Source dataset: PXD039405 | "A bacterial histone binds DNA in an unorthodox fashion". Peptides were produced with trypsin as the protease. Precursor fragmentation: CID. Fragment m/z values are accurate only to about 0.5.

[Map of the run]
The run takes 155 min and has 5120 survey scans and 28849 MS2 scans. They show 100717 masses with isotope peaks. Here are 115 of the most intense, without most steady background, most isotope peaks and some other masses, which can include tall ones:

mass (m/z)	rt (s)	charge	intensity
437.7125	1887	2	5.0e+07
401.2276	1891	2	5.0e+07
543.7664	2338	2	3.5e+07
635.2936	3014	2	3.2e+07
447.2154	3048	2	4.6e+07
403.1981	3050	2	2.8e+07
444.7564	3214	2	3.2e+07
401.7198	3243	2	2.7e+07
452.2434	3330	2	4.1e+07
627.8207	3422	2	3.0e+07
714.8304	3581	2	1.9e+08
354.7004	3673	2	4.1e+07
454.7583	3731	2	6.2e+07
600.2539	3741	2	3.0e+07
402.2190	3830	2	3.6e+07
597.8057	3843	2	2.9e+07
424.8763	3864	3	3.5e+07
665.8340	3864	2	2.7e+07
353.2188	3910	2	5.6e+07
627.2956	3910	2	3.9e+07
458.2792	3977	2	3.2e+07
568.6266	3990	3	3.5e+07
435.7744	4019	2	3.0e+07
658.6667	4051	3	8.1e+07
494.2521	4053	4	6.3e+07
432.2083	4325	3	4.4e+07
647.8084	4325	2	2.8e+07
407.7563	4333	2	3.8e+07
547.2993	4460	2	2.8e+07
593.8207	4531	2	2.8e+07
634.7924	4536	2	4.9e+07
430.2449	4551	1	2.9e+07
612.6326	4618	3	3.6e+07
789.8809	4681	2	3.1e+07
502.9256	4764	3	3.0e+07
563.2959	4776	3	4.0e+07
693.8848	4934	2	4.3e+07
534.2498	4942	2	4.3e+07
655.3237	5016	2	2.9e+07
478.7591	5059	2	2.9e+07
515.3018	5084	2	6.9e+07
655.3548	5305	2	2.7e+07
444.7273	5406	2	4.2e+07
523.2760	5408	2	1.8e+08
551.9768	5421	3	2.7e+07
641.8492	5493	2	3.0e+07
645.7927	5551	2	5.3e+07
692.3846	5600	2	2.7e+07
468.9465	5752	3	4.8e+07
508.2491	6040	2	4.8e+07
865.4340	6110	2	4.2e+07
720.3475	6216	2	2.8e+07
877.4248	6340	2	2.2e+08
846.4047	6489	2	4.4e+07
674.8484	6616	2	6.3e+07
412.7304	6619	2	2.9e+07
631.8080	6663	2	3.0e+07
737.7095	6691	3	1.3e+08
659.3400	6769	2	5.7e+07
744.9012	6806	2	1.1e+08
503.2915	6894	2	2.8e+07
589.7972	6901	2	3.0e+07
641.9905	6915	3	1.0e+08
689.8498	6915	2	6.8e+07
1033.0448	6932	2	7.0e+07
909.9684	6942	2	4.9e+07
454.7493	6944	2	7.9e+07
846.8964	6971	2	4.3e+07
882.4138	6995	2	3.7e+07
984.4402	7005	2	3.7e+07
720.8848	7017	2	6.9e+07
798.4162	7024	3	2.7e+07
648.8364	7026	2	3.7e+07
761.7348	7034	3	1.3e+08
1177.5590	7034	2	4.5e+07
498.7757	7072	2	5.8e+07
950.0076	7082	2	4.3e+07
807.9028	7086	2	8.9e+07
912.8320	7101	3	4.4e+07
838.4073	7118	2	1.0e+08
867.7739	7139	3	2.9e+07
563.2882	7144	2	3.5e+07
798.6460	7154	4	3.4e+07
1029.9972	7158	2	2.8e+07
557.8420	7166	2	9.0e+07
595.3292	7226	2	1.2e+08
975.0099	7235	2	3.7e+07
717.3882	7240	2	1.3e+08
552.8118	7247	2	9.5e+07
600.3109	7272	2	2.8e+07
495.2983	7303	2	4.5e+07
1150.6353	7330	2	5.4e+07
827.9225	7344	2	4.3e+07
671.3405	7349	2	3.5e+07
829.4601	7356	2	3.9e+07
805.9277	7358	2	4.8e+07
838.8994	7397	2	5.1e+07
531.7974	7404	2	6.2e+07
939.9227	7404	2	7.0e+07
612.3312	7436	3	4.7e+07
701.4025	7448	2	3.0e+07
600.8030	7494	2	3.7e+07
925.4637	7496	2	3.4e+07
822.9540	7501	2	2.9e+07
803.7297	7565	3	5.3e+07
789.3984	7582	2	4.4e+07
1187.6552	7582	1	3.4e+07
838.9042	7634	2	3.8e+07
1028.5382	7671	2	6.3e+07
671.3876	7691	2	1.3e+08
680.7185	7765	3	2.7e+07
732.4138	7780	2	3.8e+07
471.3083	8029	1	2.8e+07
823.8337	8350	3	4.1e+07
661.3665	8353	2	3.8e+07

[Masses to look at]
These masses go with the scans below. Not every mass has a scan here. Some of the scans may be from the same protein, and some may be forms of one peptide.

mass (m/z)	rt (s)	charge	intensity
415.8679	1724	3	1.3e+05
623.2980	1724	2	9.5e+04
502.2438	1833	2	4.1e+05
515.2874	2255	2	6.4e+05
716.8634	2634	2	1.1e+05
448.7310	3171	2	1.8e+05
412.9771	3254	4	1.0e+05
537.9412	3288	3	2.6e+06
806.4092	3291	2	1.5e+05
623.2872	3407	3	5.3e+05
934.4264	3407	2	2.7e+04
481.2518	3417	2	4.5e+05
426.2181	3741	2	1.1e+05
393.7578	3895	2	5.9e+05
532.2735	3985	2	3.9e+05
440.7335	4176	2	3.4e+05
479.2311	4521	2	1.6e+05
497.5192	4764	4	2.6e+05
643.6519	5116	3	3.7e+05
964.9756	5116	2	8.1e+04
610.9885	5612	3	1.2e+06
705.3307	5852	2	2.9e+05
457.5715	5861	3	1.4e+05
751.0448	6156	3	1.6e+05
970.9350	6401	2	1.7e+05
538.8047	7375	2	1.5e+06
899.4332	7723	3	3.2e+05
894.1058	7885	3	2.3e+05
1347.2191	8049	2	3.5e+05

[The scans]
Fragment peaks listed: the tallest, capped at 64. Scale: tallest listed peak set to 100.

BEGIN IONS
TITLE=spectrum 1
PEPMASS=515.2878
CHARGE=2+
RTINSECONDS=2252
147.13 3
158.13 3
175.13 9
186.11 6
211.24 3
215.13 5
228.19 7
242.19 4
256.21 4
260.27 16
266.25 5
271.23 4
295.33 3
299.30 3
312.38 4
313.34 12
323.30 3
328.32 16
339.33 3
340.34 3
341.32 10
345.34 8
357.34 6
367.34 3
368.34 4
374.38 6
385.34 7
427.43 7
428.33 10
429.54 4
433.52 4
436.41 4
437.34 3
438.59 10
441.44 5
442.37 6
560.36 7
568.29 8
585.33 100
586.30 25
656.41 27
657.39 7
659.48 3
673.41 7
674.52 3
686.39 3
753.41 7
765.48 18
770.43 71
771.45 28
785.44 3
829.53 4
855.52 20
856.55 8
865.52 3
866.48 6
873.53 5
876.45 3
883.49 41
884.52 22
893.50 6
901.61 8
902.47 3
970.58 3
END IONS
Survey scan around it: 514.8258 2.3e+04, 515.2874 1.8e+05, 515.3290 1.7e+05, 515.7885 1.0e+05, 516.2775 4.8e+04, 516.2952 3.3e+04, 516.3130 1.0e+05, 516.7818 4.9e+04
Peptide matches:
- RALEDANLK (99%)
Peak labels: 147.13 y_1, 211.24 b_2-NH3, 228.19 b_2, 242.19 y_2-H2O, 260.27 y_2, 313.34 a_3, 323.30 b_3-H2O, 341.32 b_3, 357.34 y_3-NH3, 374.38 y_3, 428.33 y_4-NH3 or y_8-H2O++, 560.36 y_5, 568.29 b_5-NH3, 585.33 b_5, 586.30 b_5 isotope, 656.41 b_6, 657.39 b_6 isotope, 753.41 b_7-NH3, 770.43 b_7, 771.45 b_7 isotope, 785.44 y_7-NH3, 855.52 y_8-H2O or a_8, 865.52 b_8-H2O, 866.48 b_8-NH3, 873.53 y_8, 883.49 b_8, 884.52 b_8 isotope

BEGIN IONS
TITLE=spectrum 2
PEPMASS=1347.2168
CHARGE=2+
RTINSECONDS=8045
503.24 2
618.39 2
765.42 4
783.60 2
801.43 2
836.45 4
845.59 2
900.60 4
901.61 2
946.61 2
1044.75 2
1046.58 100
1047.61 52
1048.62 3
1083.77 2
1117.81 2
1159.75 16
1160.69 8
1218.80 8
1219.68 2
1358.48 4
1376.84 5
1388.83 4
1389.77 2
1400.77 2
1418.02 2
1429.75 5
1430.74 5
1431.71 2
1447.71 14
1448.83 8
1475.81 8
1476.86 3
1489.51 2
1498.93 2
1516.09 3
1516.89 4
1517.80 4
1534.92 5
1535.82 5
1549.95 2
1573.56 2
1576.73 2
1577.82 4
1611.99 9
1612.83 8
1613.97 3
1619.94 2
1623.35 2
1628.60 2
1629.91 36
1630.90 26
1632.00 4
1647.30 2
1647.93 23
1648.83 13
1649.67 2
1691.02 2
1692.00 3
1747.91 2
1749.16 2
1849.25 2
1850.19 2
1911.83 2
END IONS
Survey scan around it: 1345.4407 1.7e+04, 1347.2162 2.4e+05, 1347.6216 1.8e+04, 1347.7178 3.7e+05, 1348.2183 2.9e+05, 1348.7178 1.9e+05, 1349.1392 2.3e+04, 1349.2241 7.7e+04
Peptide matches:
- VIVYLQETGNTSAASIPLAFDWAVK (99%)
Peak labels: 618.39 y_5, 765.42 y_6, 836.45 y_7, 946.61 b_8, 1046.58 y_9, 1047.61 y_9 isotope, 1159.75 y_10, 1160.69 y_10 isotope, 1218.80 b_11, 1219.68 b_11 isotope, 1376.84 b_13, 1388.83 y_13, 1389.77 y_13 isotope, 1429.75 b_14-H2O, 1447.71 b_14, 1448.83 b_14 isotope, 1475.81 y_14, 1476.86 y_14 isotope, 1516.89 b_15-H2O, 1517.80 b_15-NH3, 1534.92 b_15, 1535.82 b_15 isotope, 1629.91 b_16-H2O, 1647.93 b_16, 1648.83 b_16 isotope, 1691.02 y_16, 1747.91 y_17

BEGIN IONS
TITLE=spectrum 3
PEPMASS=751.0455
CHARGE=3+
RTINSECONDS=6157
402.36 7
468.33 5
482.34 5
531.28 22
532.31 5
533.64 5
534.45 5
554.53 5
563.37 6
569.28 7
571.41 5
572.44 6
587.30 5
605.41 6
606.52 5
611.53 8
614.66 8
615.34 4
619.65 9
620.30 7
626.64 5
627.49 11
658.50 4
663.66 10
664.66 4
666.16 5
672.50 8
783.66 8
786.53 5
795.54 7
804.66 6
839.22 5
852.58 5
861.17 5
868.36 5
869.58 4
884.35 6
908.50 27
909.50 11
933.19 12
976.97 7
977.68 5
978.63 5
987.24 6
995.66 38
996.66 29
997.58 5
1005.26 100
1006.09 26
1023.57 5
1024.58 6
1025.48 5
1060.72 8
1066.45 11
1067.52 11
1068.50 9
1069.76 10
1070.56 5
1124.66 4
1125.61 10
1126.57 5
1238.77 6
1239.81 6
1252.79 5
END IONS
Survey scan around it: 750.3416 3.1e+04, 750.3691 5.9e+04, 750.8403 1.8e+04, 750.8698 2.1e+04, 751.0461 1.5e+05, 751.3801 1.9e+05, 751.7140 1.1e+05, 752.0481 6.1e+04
Peptide matches:
- IEGSGNKPTN(+0.98)GSLSYTLENLR (85%)
- IEGSGN(+0.98)KPTNGSLSYTLENLR (5%)
The fragments leave the site open.
Peak labels under the best match: 402.36 y_3, 531.28 y_4, 532.31 y_4 isotope, 572.44 b_12++, 663.66 b_14-H2O++, 672.50 b_14++, 783.66 y_14++ or b_8, 804.66 b_16++, 861.17 b_17++, 908.50 y_7, 909.50 y_7 isotope, 933.19 y_17++, 977.68 y_8-H2O, 978.63 y_8-NH3, 995.66 y_8, 996.66 y_8 isotope, 1005.26 y_19++, 1069.76 y_20++, 1125.61 b_12-H2O, 1126.57 b_12-H2O isotope, 1252.79 y_11

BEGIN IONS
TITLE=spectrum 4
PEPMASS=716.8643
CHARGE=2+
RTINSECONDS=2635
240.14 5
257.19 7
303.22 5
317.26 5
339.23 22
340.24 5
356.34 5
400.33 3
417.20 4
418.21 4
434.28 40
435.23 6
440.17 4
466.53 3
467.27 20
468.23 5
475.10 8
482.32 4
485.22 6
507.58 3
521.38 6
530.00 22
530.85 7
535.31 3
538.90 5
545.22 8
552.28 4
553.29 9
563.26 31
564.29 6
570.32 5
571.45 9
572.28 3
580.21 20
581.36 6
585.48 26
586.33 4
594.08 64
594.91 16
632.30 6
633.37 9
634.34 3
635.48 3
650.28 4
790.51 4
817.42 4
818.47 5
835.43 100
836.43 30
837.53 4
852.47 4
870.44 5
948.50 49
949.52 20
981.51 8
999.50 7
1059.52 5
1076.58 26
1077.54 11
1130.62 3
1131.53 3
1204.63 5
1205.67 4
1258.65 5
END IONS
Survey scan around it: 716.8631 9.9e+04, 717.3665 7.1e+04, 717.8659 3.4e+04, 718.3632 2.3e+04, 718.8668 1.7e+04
Peptide matches: unidentified

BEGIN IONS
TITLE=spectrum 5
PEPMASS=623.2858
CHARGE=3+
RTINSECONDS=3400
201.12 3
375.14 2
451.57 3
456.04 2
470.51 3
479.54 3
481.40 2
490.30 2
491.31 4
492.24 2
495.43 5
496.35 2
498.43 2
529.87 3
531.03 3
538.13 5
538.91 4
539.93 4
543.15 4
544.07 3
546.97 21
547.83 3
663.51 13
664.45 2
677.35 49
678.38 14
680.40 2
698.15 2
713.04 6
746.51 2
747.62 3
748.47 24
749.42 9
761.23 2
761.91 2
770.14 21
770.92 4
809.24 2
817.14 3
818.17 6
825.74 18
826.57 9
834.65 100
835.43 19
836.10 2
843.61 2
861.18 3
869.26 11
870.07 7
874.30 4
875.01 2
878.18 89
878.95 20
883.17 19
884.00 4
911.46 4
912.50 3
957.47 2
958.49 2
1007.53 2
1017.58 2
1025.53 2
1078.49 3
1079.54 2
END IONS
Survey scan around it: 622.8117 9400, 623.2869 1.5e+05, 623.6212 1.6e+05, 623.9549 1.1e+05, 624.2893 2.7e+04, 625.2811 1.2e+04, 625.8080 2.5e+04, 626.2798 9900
Peptide matches:
- LSENVHYNYAGEQESK (99%)
Peak labels: 201.12 b_2, 479.54 b_8++, 491.31 y_4, 543.15 b_5, 663.51 y_11++, 677.35 y_6, 678.38 y_6 isotope, 713.04 y_12++, 748.47 y_7, 749.42 y_7 isotope, 770.14 y_13++, 818.17 b_14++, 825.74 y_14-H2O++ or y_14-NH3++, 834.65 y_14++, 869.26 y_15-H2O++ or y_15-NH3++, 878.18 y_15++, 911.46 y_8, 912.50 y_8 isotope, 957.47 b_8, 958.49 b_8 isotope, 1007.53 y_9-H2O, 1025.53 y_9

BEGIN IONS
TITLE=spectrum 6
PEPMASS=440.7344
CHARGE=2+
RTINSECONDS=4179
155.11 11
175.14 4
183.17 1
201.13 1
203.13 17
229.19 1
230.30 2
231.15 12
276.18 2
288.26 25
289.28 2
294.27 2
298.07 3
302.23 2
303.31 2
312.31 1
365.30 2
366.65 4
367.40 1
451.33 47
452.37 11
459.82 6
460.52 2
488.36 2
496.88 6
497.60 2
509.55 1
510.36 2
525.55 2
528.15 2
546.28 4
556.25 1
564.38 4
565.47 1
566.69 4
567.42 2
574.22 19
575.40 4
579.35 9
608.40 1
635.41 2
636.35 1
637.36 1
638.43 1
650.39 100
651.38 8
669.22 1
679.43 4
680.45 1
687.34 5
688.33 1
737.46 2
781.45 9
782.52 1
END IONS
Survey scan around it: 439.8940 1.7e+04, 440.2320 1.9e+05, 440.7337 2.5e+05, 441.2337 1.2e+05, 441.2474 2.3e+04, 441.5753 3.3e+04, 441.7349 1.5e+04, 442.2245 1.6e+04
Peptide matches:
- EADLYLR picked at isotope +1 (85%)
- VMAFEGVK (10%)
The fragments do not clearly separate these candidates.
Peak labels under the best match: 175.14 y_1, 288.26 y_2, 298.07 b_3-H2O, 451.33 y_3, 452.37 y_3 isotope, 564.38 y_4, 565.47 y_4 isotope, 574.22 b_5-H2O, 575.40 b_5-H2O isotope, 679.43 y_5, 680.45 y_5 isotope, 687.34 b_6-H2O, 688.33 b_6-H2O isotope

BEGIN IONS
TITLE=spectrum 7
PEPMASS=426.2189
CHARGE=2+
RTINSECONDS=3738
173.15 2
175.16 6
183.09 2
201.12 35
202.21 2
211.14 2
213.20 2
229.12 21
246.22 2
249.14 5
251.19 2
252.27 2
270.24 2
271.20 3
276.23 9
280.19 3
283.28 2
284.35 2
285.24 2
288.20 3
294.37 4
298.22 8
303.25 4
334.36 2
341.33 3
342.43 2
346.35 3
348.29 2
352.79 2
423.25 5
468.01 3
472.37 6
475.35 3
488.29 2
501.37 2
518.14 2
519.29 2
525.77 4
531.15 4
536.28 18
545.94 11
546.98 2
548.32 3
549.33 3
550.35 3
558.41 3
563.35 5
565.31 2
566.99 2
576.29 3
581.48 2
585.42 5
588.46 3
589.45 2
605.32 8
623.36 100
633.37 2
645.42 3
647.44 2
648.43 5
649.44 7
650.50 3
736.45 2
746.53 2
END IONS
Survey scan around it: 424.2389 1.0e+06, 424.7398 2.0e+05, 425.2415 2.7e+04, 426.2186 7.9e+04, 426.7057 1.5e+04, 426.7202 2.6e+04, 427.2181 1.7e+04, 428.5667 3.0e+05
Peptide matches:
- DLSLM(+15.99)TR (99%)
Peak labels: 175.16 y_1, 201.12 a_2, 229.12 b_2, 276.23 y_2, 288.20 a_3, 298.22 b_3-H2O, 423.25 y_3, 519.29 y_4-NH3, 536.28 y_4, 548.32 a_5, 576.29 b_5, 605.32 y_5-H2O, 623.36 y_5, 736.45 y_6

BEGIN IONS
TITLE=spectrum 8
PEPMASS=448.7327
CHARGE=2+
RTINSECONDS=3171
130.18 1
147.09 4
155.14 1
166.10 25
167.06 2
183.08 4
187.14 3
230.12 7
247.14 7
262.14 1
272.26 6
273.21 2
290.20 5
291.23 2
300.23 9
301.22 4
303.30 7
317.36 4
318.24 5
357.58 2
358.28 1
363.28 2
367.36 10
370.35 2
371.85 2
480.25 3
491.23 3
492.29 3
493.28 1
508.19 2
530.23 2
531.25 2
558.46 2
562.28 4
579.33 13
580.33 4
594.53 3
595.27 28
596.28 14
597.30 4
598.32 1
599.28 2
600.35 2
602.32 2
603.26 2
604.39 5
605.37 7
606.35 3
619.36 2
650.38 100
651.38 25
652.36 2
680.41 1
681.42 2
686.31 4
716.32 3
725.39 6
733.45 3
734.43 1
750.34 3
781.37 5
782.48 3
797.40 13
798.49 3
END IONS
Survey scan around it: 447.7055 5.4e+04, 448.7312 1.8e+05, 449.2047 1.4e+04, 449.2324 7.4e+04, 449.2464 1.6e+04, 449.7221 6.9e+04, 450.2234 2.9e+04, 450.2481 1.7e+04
Peptide matches:
- VM(+15.99)AFEGVK (99%)
Peak labels: 147.09 y_1, 247.14 b_2, 300.23 b_3-H2O, 303.30 y_3, 318.24 b_3, 562.28 y_5-NH3, 579.33 y_5, 580.33 y_5 isotope, 650.38 y_6, 750.34 b_7, 797.40 y_7, 798.49 y_7 isotope

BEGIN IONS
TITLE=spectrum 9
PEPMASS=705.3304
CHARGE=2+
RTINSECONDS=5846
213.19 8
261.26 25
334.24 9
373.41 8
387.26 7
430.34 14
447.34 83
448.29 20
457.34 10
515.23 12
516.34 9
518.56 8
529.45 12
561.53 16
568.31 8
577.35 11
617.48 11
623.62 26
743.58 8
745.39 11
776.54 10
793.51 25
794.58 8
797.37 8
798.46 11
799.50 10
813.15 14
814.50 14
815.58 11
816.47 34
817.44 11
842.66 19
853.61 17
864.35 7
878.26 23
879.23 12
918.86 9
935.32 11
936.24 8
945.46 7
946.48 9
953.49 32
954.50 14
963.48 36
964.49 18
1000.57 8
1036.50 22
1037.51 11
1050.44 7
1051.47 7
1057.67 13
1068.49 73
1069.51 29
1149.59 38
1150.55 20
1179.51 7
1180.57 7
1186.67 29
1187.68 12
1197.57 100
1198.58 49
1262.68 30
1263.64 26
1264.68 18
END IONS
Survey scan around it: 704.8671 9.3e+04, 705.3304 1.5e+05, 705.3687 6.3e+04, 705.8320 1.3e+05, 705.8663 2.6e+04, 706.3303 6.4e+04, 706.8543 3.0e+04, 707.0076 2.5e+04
Peptide matches:
- VLEDC(+57.02)QAFWNK (99%)
Peak labels: 213.19 b_2, 261.26 y_2, 430.34 y_3-NH3, 447.34 y_3, 448.29 y_3 isotope, 457.34 b_4, 577.35 y_4-NH3, 617.48 b_5, 745.39 b_6, 793.51 y_6, 794.58 y_6 isotope, 798.46 b_7-H2O, 816.47 b_7, 817.44 b_7 isotope, 945.46 b_8-H2O, 946.48 b_8-NH3, 953.49 y_7, 954.50 y_7 isotope, 963.48 b_8, 964.49 b_8 isotope, 1050.44 y_8-H2O, 1068.49 y_8, 1069.51 y_8 isotope, 1149.59 b_9, 1150.55 b_9 isotope, 1179.51 y_9-H2O, 1197.57 y_9, 1198.58 y_9 isotope

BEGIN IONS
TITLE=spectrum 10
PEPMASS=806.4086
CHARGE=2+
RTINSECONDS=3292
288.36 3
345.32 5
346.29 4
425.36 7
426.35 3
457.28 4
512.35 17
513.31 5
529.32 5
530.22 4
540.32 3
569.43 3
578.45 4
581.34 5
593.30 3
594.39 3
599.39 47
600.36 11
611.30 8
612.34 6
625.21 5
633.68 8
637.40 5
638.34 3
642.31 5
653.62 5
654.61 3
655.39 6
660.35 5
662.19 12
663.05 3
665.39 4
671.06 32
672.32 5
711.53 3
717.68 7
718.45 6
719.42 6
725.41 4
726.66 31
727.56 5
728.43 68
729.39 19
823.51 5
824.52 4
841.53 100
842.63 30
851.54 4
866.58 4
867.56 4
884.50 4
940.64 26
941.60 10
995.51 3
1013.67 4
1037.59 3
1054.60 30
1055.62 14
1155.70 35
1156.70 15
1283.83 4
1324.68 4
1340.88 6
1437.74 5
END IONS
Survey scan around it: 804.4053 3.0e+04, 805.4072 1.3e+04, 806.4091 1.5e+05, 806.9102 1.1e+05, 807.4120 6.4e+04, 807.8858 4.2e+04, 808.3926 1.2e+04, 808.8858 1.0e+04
Peptide matches:
- AAEGQTNVIESSHLR (99%)
Peak labels: 288.36 y_2, 425.36 y_3, 457.28 b_5, 512.35 y_4, 513.31 y_4 isotope, 540.32 b_6-H2O, 578.45 y_10++, 581.34 y_5-H2O, 599.39 y_5, 600.36 y_5 isotope, 655.39 b_7-NH3, 662.19 y_12-H2O++, 671.06 y_12++, 672.32 b_7, 726.66 y_13-H2O++, 728.43 y_6, 729.39 y_6 isotope, 823.51 y_7-H2O, 841.53 y_7, 842.63 y_7 isotope, 866.58 b_9-H2O, 884.50 b_9, 940.64 y_8, 941.60 y_8 isotope, 995.51 b_10-H2O, 1013.67 b_10, 1037.59 y_9-NH3, 1054.60 y_9, 1055.62 y_9 isotope, 1155.70 y_10, 1156.70 y_10 isotope, 1283.83 y_11, 1324.68 b_13, 1340.88 y_12, 1437.74 b_14

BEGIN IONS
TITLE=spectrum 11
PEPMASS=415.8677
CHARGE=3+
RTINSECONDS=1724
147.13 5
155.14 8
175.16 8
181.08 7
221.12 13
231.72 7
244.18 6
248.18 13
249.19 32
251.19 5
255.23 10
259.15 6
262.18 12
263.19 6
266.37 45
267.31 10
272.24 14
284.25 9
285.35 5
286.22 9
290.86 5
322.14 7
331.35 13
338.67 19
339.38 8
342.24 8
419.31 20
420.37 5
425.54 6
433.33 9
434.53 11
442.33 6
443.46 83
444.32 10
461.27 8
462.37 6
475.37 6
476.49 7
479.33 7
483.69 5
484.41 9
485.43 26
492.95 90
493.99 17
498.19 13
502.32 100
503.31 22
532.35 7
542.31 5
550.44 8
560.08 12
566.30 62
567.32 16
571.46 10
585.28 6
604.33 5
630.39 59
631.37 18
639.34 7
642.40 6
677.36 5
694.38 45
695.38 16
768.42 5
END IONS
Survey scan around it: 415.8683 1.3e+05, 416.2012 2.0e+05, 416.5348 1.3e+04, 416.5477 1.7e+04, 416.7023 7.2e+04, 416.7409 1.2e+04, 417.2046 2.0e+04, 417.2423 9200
Peptide matches:
- NM(+15.99)VNEGSTLHK (99%)
Peak labels: 147.13 y_1, 262.18 b_2, 284.25 y_2, 331.35 b_6++, 443.46 y_8++, 475.37 b_4, 492.95 y_9++, 498.19 y_4, 550.44 b_10++, 566.30 y_10++, 585.28 y_5, 604.33 b_5, 642.40 y_6

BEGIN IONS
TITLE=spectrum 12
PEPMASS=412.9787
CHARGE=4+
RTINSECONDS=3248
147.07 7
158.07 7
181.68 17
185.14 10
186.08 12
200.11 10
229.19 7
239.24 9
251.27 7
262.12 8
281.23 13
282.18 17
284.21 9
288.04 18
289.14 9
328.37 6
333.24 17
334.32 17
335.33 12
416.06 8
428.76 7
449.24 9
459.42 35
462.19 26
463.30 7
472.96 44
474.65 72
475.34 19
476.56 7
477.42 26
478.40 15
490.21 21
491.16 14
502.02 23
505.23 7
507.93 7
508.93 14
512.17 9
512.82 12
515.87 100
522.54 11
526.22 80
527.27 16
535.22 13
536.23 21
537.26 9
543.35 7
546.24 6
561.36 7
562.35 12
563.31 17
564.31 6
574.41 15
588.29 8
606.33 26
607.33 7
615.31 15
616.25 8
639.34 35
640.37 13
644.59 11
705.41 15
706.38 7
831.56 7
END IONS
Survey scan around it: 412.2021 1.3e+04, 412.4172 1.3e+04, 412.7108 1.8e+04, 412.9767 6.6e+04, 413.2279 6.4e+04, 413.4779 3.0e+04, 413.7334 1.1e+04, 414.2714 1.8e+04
Peptide matches:
- NLHHMVVIVEDSKK (99%)
Peak labels: 147.07 y_1, 181.68 y_3++, 200.11 a_2, 239.24 y_4++, 459.42 y_8++, 472.96 b_8++, 474.65 y_12+++, 477.42 y_4, 508.93 y_9++, 522.54 b_9++, 574.41 y_10++, 588.29 y_5-H2O, 606.33 y_5, 607.33 y_5 isotope, 615.31 b_5-H2O, 644.59 b_11++, 705.41 y_6, 706.38 y_6 isotope, 831.56 b_7

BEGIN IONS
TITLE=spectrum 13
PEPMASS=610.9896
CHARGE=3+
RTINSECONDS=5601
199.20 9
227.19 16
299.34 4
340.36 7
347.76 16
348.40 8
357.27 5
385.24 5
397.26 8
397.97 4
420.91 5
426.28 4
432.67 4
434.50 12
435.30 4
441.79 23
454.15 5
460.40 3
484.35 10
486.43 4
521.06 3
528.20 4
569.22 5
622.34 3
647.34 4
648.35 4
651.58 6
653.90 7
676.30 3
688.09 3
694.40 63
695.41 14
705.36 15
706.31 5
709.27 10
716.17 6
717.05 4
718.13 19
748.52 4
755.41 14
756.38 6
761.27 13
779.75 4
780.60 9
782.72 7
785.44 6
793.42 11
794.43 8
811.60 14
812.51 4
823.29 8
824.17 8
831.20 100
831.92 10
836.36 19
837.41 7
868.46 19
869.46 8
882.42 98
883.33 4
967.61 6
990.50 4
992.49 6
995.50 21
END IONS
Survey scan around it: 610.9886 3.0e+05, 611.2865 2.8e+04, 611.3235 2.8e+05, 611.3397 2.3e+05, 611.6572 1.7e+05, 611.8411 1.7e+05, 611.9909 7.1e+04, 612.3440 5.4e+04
Peptide matches:
- VAPEQVDWIVPHQANK (99%)
Peak labels: 199.20 b_4++, 347.76 y_6++, 397.26 b_4 or y_7++, 460.40 y_4, 653.90 y_11++, 694.40 y_6, 695.41 y_6 isotope, 718.13 y_12++, 793.42 y_7, 831.20 y_14++

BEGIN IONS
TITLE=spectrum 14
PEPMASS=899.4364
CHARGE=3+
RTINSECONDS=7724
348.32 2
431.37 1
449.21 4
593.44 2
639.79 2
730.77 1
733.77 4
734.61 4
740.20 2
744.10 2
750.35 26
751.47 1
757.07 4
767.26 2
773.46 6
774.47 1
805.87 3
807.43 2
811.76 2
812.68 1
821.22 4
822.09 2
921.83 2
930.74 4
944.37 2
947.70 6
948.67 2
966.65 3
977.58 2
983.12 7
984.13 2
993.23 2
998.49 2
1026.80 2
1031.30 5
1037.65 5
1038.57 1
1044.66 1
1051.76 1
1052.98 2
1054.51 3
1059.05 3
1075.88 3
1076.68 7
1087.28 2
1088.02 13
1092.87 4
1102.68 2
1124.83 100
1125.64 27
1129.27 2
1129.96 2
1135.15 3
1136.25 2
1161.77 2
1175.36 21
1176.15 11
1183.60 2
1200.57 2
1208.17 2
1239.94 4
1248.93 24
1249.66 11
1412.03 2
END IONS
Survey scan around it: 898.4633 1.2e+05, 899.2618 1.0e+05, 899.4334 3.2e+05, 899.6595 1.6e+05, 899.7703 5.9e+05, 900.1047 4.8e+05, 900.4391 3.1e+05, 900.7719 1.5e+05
Peptide matches:
- SLFTPWALWQHEYAEPM(+15.99)AFEVK (99%)
Peak labels: 449.21 b_4, 750.35 y_18+++, 930.74 b_15++, 947.70 y_15++, 966.65 y_8, 983.12 y_16++, 1037.65 y_9, 1038.57 y_9 isotope, 1088.02 b_18++, 1124.83 y_18++, 1175.36 y_19++, 1183.60 y_10-NH3, 1200.57 y_10, 1248.93 y_20++

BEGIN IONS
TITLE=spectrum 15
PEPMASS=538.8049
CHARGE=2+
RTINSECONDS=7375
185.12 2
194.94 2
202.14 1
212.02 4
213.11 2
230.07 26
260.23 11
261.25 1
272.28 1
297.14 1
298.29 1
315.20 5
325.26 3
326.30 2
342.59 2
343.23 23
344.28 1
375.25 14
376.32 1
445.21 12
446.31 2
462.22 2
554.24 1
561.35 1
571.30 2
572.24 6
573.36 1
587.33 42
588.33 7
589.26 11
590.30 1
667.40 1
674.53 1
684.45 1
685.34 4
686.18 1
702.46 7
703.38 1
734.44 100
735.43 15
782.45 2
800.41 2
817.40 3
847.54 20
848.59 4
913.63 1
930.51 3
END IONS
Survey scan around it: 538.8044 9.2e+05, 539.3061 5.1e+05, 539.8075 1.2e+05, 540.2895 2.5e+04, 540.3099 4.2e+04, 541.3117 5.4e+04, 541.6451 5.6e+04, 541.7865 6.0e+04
Peptide matches:
- DNIFVIDIK (99%)
Peak labels: 212.02 b_2-H2O, 230.07 b_2, 260.23 y_2, 315.20 a_3, 325.26 b_3-H2O, 343.23 b_3, 375.25 y_3, 376.32 y_3 isotope, 571.30 b_5-H2O, 572.24 b_5-NH3, 573.36 b_5-NH3 isotope, 587.33 y_5, 588.33 y_5 isotope, 589.26 b_5, 590.30 b_5 isotope, 685.34 b_6-NH3, 686.18 b_6-NH3 isotope, 702.46 b_6, 703.38 b_6 isotope, 734.44 y_6, 735.43 y_6 isotope, 817.40 b_7, 847.54 y_7, 848.59 y_7 isotope, 930.51 b_8

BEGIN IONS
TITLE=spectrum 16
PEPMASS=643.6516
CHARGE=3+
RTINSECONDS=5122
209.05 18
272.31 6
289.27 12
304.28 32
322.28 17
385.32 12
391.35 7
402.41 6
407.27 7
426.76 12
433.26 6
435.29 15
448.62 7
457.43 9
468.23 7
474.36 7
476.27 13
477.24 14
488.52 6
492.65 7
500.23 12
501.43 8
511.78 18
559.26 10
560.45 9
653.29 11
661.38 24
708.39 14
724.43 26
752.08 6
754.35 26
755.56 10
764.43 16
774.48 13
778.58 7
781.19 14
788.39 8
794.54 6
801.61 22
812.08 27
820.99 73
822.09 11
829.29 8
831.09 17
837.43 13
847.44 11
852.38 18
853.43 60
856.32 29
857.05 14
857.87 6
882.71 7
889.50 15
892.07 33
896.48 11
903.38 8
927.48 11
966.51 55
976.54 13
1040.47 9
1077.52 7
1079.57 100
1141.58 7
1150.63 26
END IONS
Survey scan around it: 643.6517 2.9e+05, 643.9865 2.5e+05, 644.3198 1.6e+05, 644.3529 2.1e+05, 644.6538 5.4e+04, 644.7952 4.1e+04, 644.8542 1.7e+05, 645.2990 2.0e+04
Peptide matches:
- HIASEDQATSDLC(+57.02)VIAAK (99%)
Peak labels: 289.27 y_3, 304.28 b_3-H2O, 322.28 b_3, 402.41 y_4, 426.76 b_8++, 468.23 b_9-H2O++, 477.24 b_9++, 511.78 b_10-H2O++, 653.29 b_6, 661.38 y_6, 752.08 y_14-H2O++, 764.43 b_14++, 774.48 y_7, 812.08 b_15-H2O++, 820.99 b_15++, 831.09 y_16-H2O++, 847.44 b_16-H2O++, 852.38 b_8, 856.32 b_16++, 889.50 y_8, 892.07 b_17++, 896.48 y_17++, 976.54 y_9, 1040.47 b_10, 1077.52 y_10

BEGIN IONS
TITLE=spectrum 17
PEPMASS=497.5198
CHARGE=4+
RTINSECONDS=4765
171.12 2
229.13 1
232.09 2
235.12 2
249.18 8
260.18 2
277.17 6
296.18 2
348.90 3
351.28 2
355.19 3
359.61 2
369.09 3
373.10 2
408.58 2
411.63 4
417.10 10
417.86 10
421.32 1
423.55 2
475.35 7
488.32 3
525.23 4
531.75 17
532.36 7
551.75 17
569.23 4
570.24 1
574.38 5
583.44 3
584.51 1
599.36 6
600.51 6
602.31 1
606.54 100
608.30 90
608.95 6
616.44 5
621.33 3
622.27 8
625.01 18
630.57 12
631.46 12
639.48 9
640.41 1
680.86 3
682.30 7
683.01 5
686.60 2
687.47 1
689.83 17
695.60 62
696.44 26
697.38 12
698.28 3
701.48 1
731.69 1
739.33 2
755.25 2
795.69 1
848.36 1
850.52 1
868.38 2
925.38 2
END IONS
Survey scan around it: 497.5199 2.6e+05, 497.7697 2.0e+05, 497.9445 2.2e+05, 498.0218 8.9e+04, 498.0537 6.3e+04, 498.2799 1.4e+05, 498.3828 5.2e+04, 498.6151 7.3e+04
Peptide matches:
- VAPEQVDWIVPHQANKR (99%)
Peak labels: 417.10 y_3 or y_10+++, 475.35 y_8++, 488.32 y_4, 525.23 b_5, 531.75 y_9++, 569.23 b_10++, 606.54 y_15+++, 608.95 b_11-H2O++, 616.44 y_5, 625.01 y_10++, 682.30 y_11++, 686.60 b_12++, 739.33 b_7

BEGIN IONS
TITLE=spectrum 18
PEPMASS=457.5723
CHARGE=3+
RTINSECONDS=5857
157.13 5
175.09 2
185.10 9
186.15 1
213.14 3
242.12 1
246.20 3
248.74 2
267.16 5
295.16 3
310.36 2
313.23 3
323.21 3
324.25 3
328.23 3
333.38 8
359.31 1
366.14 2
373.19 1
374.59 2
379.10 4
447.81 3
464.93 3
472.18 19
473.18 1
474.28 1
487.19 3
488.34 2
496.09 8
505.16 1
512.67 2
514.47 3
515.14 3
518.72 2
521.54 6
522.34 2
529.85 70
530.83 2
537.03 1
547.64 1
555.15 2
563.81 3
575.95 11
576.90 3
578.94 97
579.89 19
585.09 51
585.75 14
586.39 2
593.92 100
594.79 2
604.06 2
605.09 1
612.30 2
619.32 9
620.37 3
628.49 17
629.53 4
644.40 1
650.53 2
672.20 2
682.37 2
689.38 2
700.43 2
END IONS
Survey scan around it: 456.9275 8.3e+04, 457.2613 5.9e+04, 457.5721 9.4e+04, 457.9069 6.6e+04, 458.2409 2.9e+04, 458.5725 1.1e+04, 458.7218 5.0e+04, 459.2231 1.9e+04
Peptide matches:
- ALQFNDWHIAR (99%)
Peak labels: 175.09 y_1, 185.10 b_2, 246.20 y_2, 295.16 b_3-H2O, 313.23 b_3, 333.38 y_5-NH3++, 529.85 y_8++, 593.92 y_9++

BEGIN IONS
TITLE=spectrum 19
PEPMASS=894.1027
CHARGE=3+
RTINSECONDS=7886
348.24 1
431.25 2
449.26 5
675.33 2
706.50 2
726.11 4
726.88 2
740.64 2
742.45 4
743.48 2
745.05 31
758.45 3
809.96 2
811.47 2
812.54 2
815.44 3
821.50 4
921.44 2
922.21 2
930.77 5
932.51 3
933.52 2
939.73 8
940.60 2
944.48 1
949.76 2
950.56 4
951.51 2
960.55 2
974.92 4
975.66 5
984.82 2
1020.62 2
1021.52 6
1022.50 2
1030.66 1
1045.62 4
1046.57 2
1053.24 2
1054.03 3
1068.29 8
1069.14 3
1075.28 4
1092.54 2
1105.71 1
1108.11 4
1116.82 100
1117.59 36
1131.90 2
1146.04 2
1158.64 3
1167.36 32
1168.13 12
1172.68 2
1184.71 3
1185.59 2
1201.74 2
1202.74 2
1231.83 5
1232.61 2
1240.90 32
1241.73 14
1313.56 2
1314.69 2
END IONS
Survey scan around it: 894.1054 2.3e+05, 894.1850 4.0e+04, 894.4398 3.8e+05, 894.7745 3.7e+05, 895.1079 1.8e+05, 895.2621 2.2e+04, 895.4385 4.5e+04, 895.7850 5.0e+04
Relative to scan 14, the neutral mass is about 16.00 Da lighter. Shared peaks include scan 14's b_4. Shifted by that mass, divided by the ion's charge: scan 14's y_8 to 950.56, y_9 to 1021.52, y_10 to 1184.71, y_15++ to 939.73, y_18++ to 1116.82.
Peptide matches:
- SLFTPWALWQHEYAEPMAFEVK (99%)
Peak labels: 431.25 b_4-H2O, 449.26 b_4, 726.11 y_12++, 745.05 y_18+++, 821.50 y_7, 932.51 y_8-H2O, 939.73 y_15++, 950.56 y_8, 951.51 y_8 isotope, 1021.52 y_9, 1022.50 y_9 isotope, 1068.29 y_17++, 1116.82 y_18++, 1167.36 y_19++, 1184.71 y_10, 1185.59 y_10 isotope, 1240.90 y_20++, 1313.56 y_11, 1314.69 y_11 isotope

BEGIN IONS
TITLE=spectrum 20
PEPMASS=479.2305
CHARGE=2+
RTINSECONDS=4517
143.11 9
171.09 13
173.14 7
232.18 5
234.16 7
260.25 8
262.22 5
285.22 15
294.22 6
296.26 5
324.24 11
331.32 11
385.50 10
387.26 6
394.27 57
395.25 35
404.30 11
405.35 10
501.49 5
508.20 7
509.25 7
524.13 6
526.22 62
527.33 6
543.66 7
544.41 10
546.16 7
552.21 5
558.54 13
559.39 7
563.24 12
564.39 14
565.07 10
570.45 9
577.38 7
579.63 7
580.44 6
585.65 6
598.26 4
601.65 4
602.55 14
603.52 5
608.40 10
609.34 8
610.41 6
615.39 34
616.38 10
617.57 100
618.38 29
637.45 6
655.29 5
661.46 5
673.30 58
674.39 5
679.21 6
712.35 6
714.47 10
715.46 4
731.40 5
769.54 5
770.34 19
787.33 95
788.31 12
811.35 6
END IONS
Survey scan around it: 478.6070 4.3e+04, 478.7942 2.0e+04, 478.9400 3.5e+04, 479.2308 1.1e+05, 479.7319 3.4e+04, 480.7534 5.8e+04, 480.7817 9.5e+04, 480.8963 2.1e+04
Peptide matches:
- GLNFMTM(+15.99)K (99%)
Peak labels: 143.11 a_2, 171.09 b_2, 285.22 b_3, 294.22 y_2, 394.27 y_6++, 508.20 y_4-H2O, 526.22 y_4, 527.33 y_4 isotope, 546.16 b_5-NH3, 563.24 b_5, 655.29 y_5-H2O, 673.30 y_5, 674.39 y_5 isotope, 770.34 y_6-NH3, 787.33 y_6, 788.31 y_6 isotope, 811.35 b_7

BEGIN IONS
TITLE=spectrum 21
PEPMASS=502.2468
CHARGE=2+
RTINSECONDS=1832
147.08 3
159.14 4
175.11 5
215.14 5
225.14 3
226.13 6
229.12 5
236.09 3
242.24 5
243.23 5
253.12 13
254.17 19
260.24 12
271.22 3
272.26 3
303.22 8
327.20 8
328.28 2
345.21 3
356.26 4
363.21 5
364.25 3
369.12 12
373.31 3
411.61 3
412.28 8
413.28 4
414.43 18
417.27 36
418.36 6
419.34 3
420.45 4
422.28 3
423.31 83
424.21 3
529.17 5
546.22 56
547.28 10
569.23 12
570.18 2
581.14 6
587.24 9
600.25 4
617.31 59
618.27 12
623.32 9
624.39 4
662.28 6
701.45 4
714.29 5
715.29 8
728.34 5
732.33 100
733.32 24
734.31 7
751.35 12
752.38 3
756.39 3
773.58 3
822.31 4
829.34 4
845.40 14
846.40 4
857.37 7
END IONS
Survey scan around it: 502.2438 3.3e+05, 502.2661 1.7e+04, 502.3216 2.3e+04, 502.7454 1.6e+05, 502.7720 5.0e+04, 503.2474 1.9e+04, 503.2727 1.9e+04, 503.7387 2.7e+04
Peptide matches:
- GTIDAENQR (99%)
Peak labels: 159.14 b_2, 175.11 y_1, 254.17 b_3-H2O, 303.22 y_2, 369.12 b_4-H2O, 414.43 y_7-H2O++, 417.27 y_3, 418.36 y_3 isotope, 423.31 y_7++, 546.22 y_4, 547.28 y_4 isotope, 569.23 b_6-H2O, 570.18 b_6-H2O isotope, 587.24 b_6, 600.25 y_5-NH3, 617.31 y_5, 618.27 y_5 isotope, 701.45 b_7, 714.29 y_6-H2O, 715.29 y_6-NH3, 732.33 y_6, 733.32 y_6 isotope, 829.34 b_8, 845.40 y_7, 846.40 y_7 isotope

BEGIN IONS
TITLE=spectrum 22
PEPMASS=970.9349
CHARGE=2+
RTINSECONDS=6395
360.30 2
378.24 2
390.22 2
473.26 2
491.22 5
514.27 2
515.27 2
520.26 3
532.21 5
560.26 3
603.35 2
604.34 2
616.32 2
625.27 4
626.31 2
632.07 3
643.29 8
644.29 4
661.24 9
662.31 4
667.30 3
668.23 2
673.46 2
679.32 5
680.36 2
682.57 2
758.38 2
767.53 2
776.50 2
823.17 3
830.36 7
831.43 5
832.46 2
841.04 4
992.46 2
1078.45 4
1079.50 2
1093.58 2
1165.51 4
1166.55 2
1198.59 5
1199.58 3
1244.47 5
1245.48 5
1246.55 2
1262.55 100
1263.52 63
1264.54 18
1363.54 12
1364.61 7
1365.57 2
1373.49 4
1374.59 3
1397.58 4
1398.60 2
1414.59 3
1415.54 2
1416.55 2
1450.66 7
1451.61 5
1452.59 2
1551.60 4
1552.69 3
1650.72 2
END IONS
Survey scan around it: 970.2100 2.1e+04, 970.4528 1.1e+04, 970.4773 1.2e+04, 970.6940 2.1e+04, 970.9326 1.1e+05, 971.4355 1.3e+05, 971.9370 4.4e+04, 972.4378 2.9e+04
Peptide matches:
- LFETSTPSFTYM(+15.99)NDGSK (99%)
Peak labels: 390.22 b_3, 473.26 b_4-H2O, 491.22 b_4, 520.26 y_5, 560.26 b_5-H2O, 661.24 b_6-H2O, 667.30 y_6, 668.23 y_6 isotope, 679.32 b_6, 680.36 b_6 isotope, 758.38 b_7-H2O, 830.36 y_7, 841.04 y_15++, 992.46 b_9-H2O, 1078.45 y_9, 1079.50 y_9 isotope, 1165.51 y_10, 1166.55 y_10 isotope, 1244.47 y_11-H2O, 1262.55 y_11, 1263.52 y_11 isotope, 1363.54 y_12, 1364.61 y_12 isotope, 1450.66 y_13, 1451.61 y_13 isotope, 1551.60 y_14, 1552.69 y_14 isotope, 1650.72 b_14

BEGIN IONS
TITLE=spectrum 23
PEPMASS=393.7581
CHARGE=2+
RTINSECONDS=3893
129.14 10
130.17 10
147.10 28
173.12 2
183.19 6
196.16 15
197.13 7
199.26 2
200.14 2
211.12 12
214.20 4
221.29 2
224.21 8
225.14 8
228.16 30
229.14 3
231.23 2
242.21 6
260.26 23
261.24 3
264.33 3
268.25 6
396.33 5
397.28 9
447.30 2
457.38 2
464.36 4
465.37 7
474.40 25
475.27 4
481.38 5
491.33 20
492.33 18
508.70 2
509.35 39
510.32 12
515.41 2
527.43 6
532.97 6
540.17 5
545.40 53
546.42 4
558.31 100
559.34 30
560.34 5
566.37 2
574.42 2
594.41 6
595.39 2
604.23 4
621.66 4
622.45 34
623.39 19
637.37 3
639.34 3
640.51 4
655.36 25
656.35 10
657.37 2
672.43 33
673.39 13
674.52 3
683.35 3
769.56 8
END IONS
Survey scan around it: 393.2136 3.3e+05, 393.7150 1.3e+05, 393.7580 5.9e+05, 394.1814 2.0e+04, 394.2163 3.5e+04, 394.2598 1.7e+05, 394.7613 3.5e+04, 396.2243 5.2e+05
Peptide matches:
- QLATLIK (60%)
Peak labels: 129.14 y_1-H2O, 130.17 y_1-NH3, 147.10 y_1, 214.20 a_2, 224.21 b_2-H2O, 260.26 y_2, 396.33 b_4-H2O, 397.28 b_4-NH3, 457.38 y_4-NH3, 474.40 y_4, 475.27 y_4 isotope, 509.35 b_5-H2O, 545.40 y_5, 546.42 y_5 isotope, 622.45 b_6-H2O

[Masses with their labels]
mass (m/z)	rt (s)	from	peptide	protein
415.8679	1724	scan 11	NM(+15.99)VNEGSTLHK	General secretion pathway protein F (Q6MMN1)
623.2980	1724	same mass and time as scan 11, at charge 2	NM(+15.99)VNEGSTLHK	General secretion pathway protein F (Q6MMN1)
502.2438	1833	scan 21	GTIDAENQR	General secretion pathway protein F (Q6MMN1)
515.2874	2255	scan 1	RALEDANLK	fabH
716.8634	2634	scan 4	unassigned	-
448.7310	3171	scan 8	VM(+15.99)AFEGVK	diphosphomevalonate decarboxylase (Q6MMJ9)
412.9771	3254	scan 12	NLHHMVVIVEDSKK	diphosphomevalonate decarboxylase (Q6MMJ9)
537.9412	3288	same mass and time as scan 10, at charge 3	AAEGQTNVIESSHLR	fabH
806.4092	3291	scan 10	AAEGQTNVIESSHLR	fabH
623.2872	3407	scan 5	LSENVHYNYAGEQESK	Uncharacterized protein (Q6MIW5)
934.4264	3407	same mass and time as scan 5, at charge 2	LSENVHYNYAGEQESK	Uncharacterized protein (Q6MIW5)
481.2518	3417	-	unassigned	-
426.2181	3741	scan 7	DLSLM(+15.99)TR	General secretion pathway protein F (Q6MMN1)
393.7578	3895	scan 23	QLATLIK (uncertain)	General secretion pathway protein F (Q6MMN1), if the peptide is right
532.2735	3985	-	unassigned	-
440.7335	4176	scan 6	EADLYLR picked at isotope +1	-
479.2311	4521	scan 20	GLNFMTM(+15.99)K	fabH
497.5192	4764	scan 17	VAPEQVDWIVPHQANKR	fabH
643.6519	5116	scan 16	HIASEDQATSDLC(+57.02)VIAAK	fabH
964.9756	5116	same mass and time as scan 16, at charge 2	HIASEDQATSDLC(+57.02)VIAAK	fabH
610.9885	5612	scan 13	VAPEQVDWIVPHQANK	fabH
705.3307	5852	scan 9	VLEDC(+57.02)QAFWNK	diphosphomevalonate decarboxylase (Q6MMJ9)
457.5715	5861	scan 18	ALQFNDWHIAR	diphosphomevalonate decarboxylase (Q6MMJ9)
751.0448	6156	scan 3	IEGSGNKPTN(+0.98)GSLSYTLENLR (site uncertain)	diphosphomevalonate decarboxylase (Q6MMJ9)
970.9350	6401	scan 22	LFETSTPSFTYM(+15.99)NDGSK	diphosphomevalonate decarboxylase (Q6MMJ9)
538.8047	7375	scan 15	DNIFVIDIK	General secretion pathway protein F (Q6MMN1)
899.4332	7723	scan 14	SLFTPWALWQHEYAEPM(+15.99)AFEVK	diphosphomevalonate decarboxylase (Q6MMJ9)
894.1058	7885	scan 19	SLFTPWALWQHEYAEPMAFEVK	diphosphomevalonate decarboxylase (Q6MMJ9)
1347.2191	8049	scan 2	VIVYLQETGNTSAASIPLAFDWAVK	fabH

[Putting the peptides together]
- Scans 1, 2, 10, 13, 16, 17 and 20: 7 peptides of Beta-ketoacyl-[acyl-carrier-protein] synthase III (fabH, Q6MLJ5). These scans cover residues 47-73, 173-187, 215-222, 247-263 and 279-303 of its 331 residues.
- Scans 3, 8, 9, 12, 14, 18, 19 and 22: 7 peptides of diphosphomevalonate decarboxylase (Bd1629, Q6MMJ9). These scans cover residues 21-41, 155-190, 224-234, 247-263, 265-275 and 315-322 of its 326 residues.
- Scans 7, 11, 15 and 21: 4 peptides of General secretion pathway protein F (Bd1595, Q6MMN1). These scans cover residues 18-26, 35-43, 66-72 and 109-119 of its 405 residues. Scan 23 may belong here too.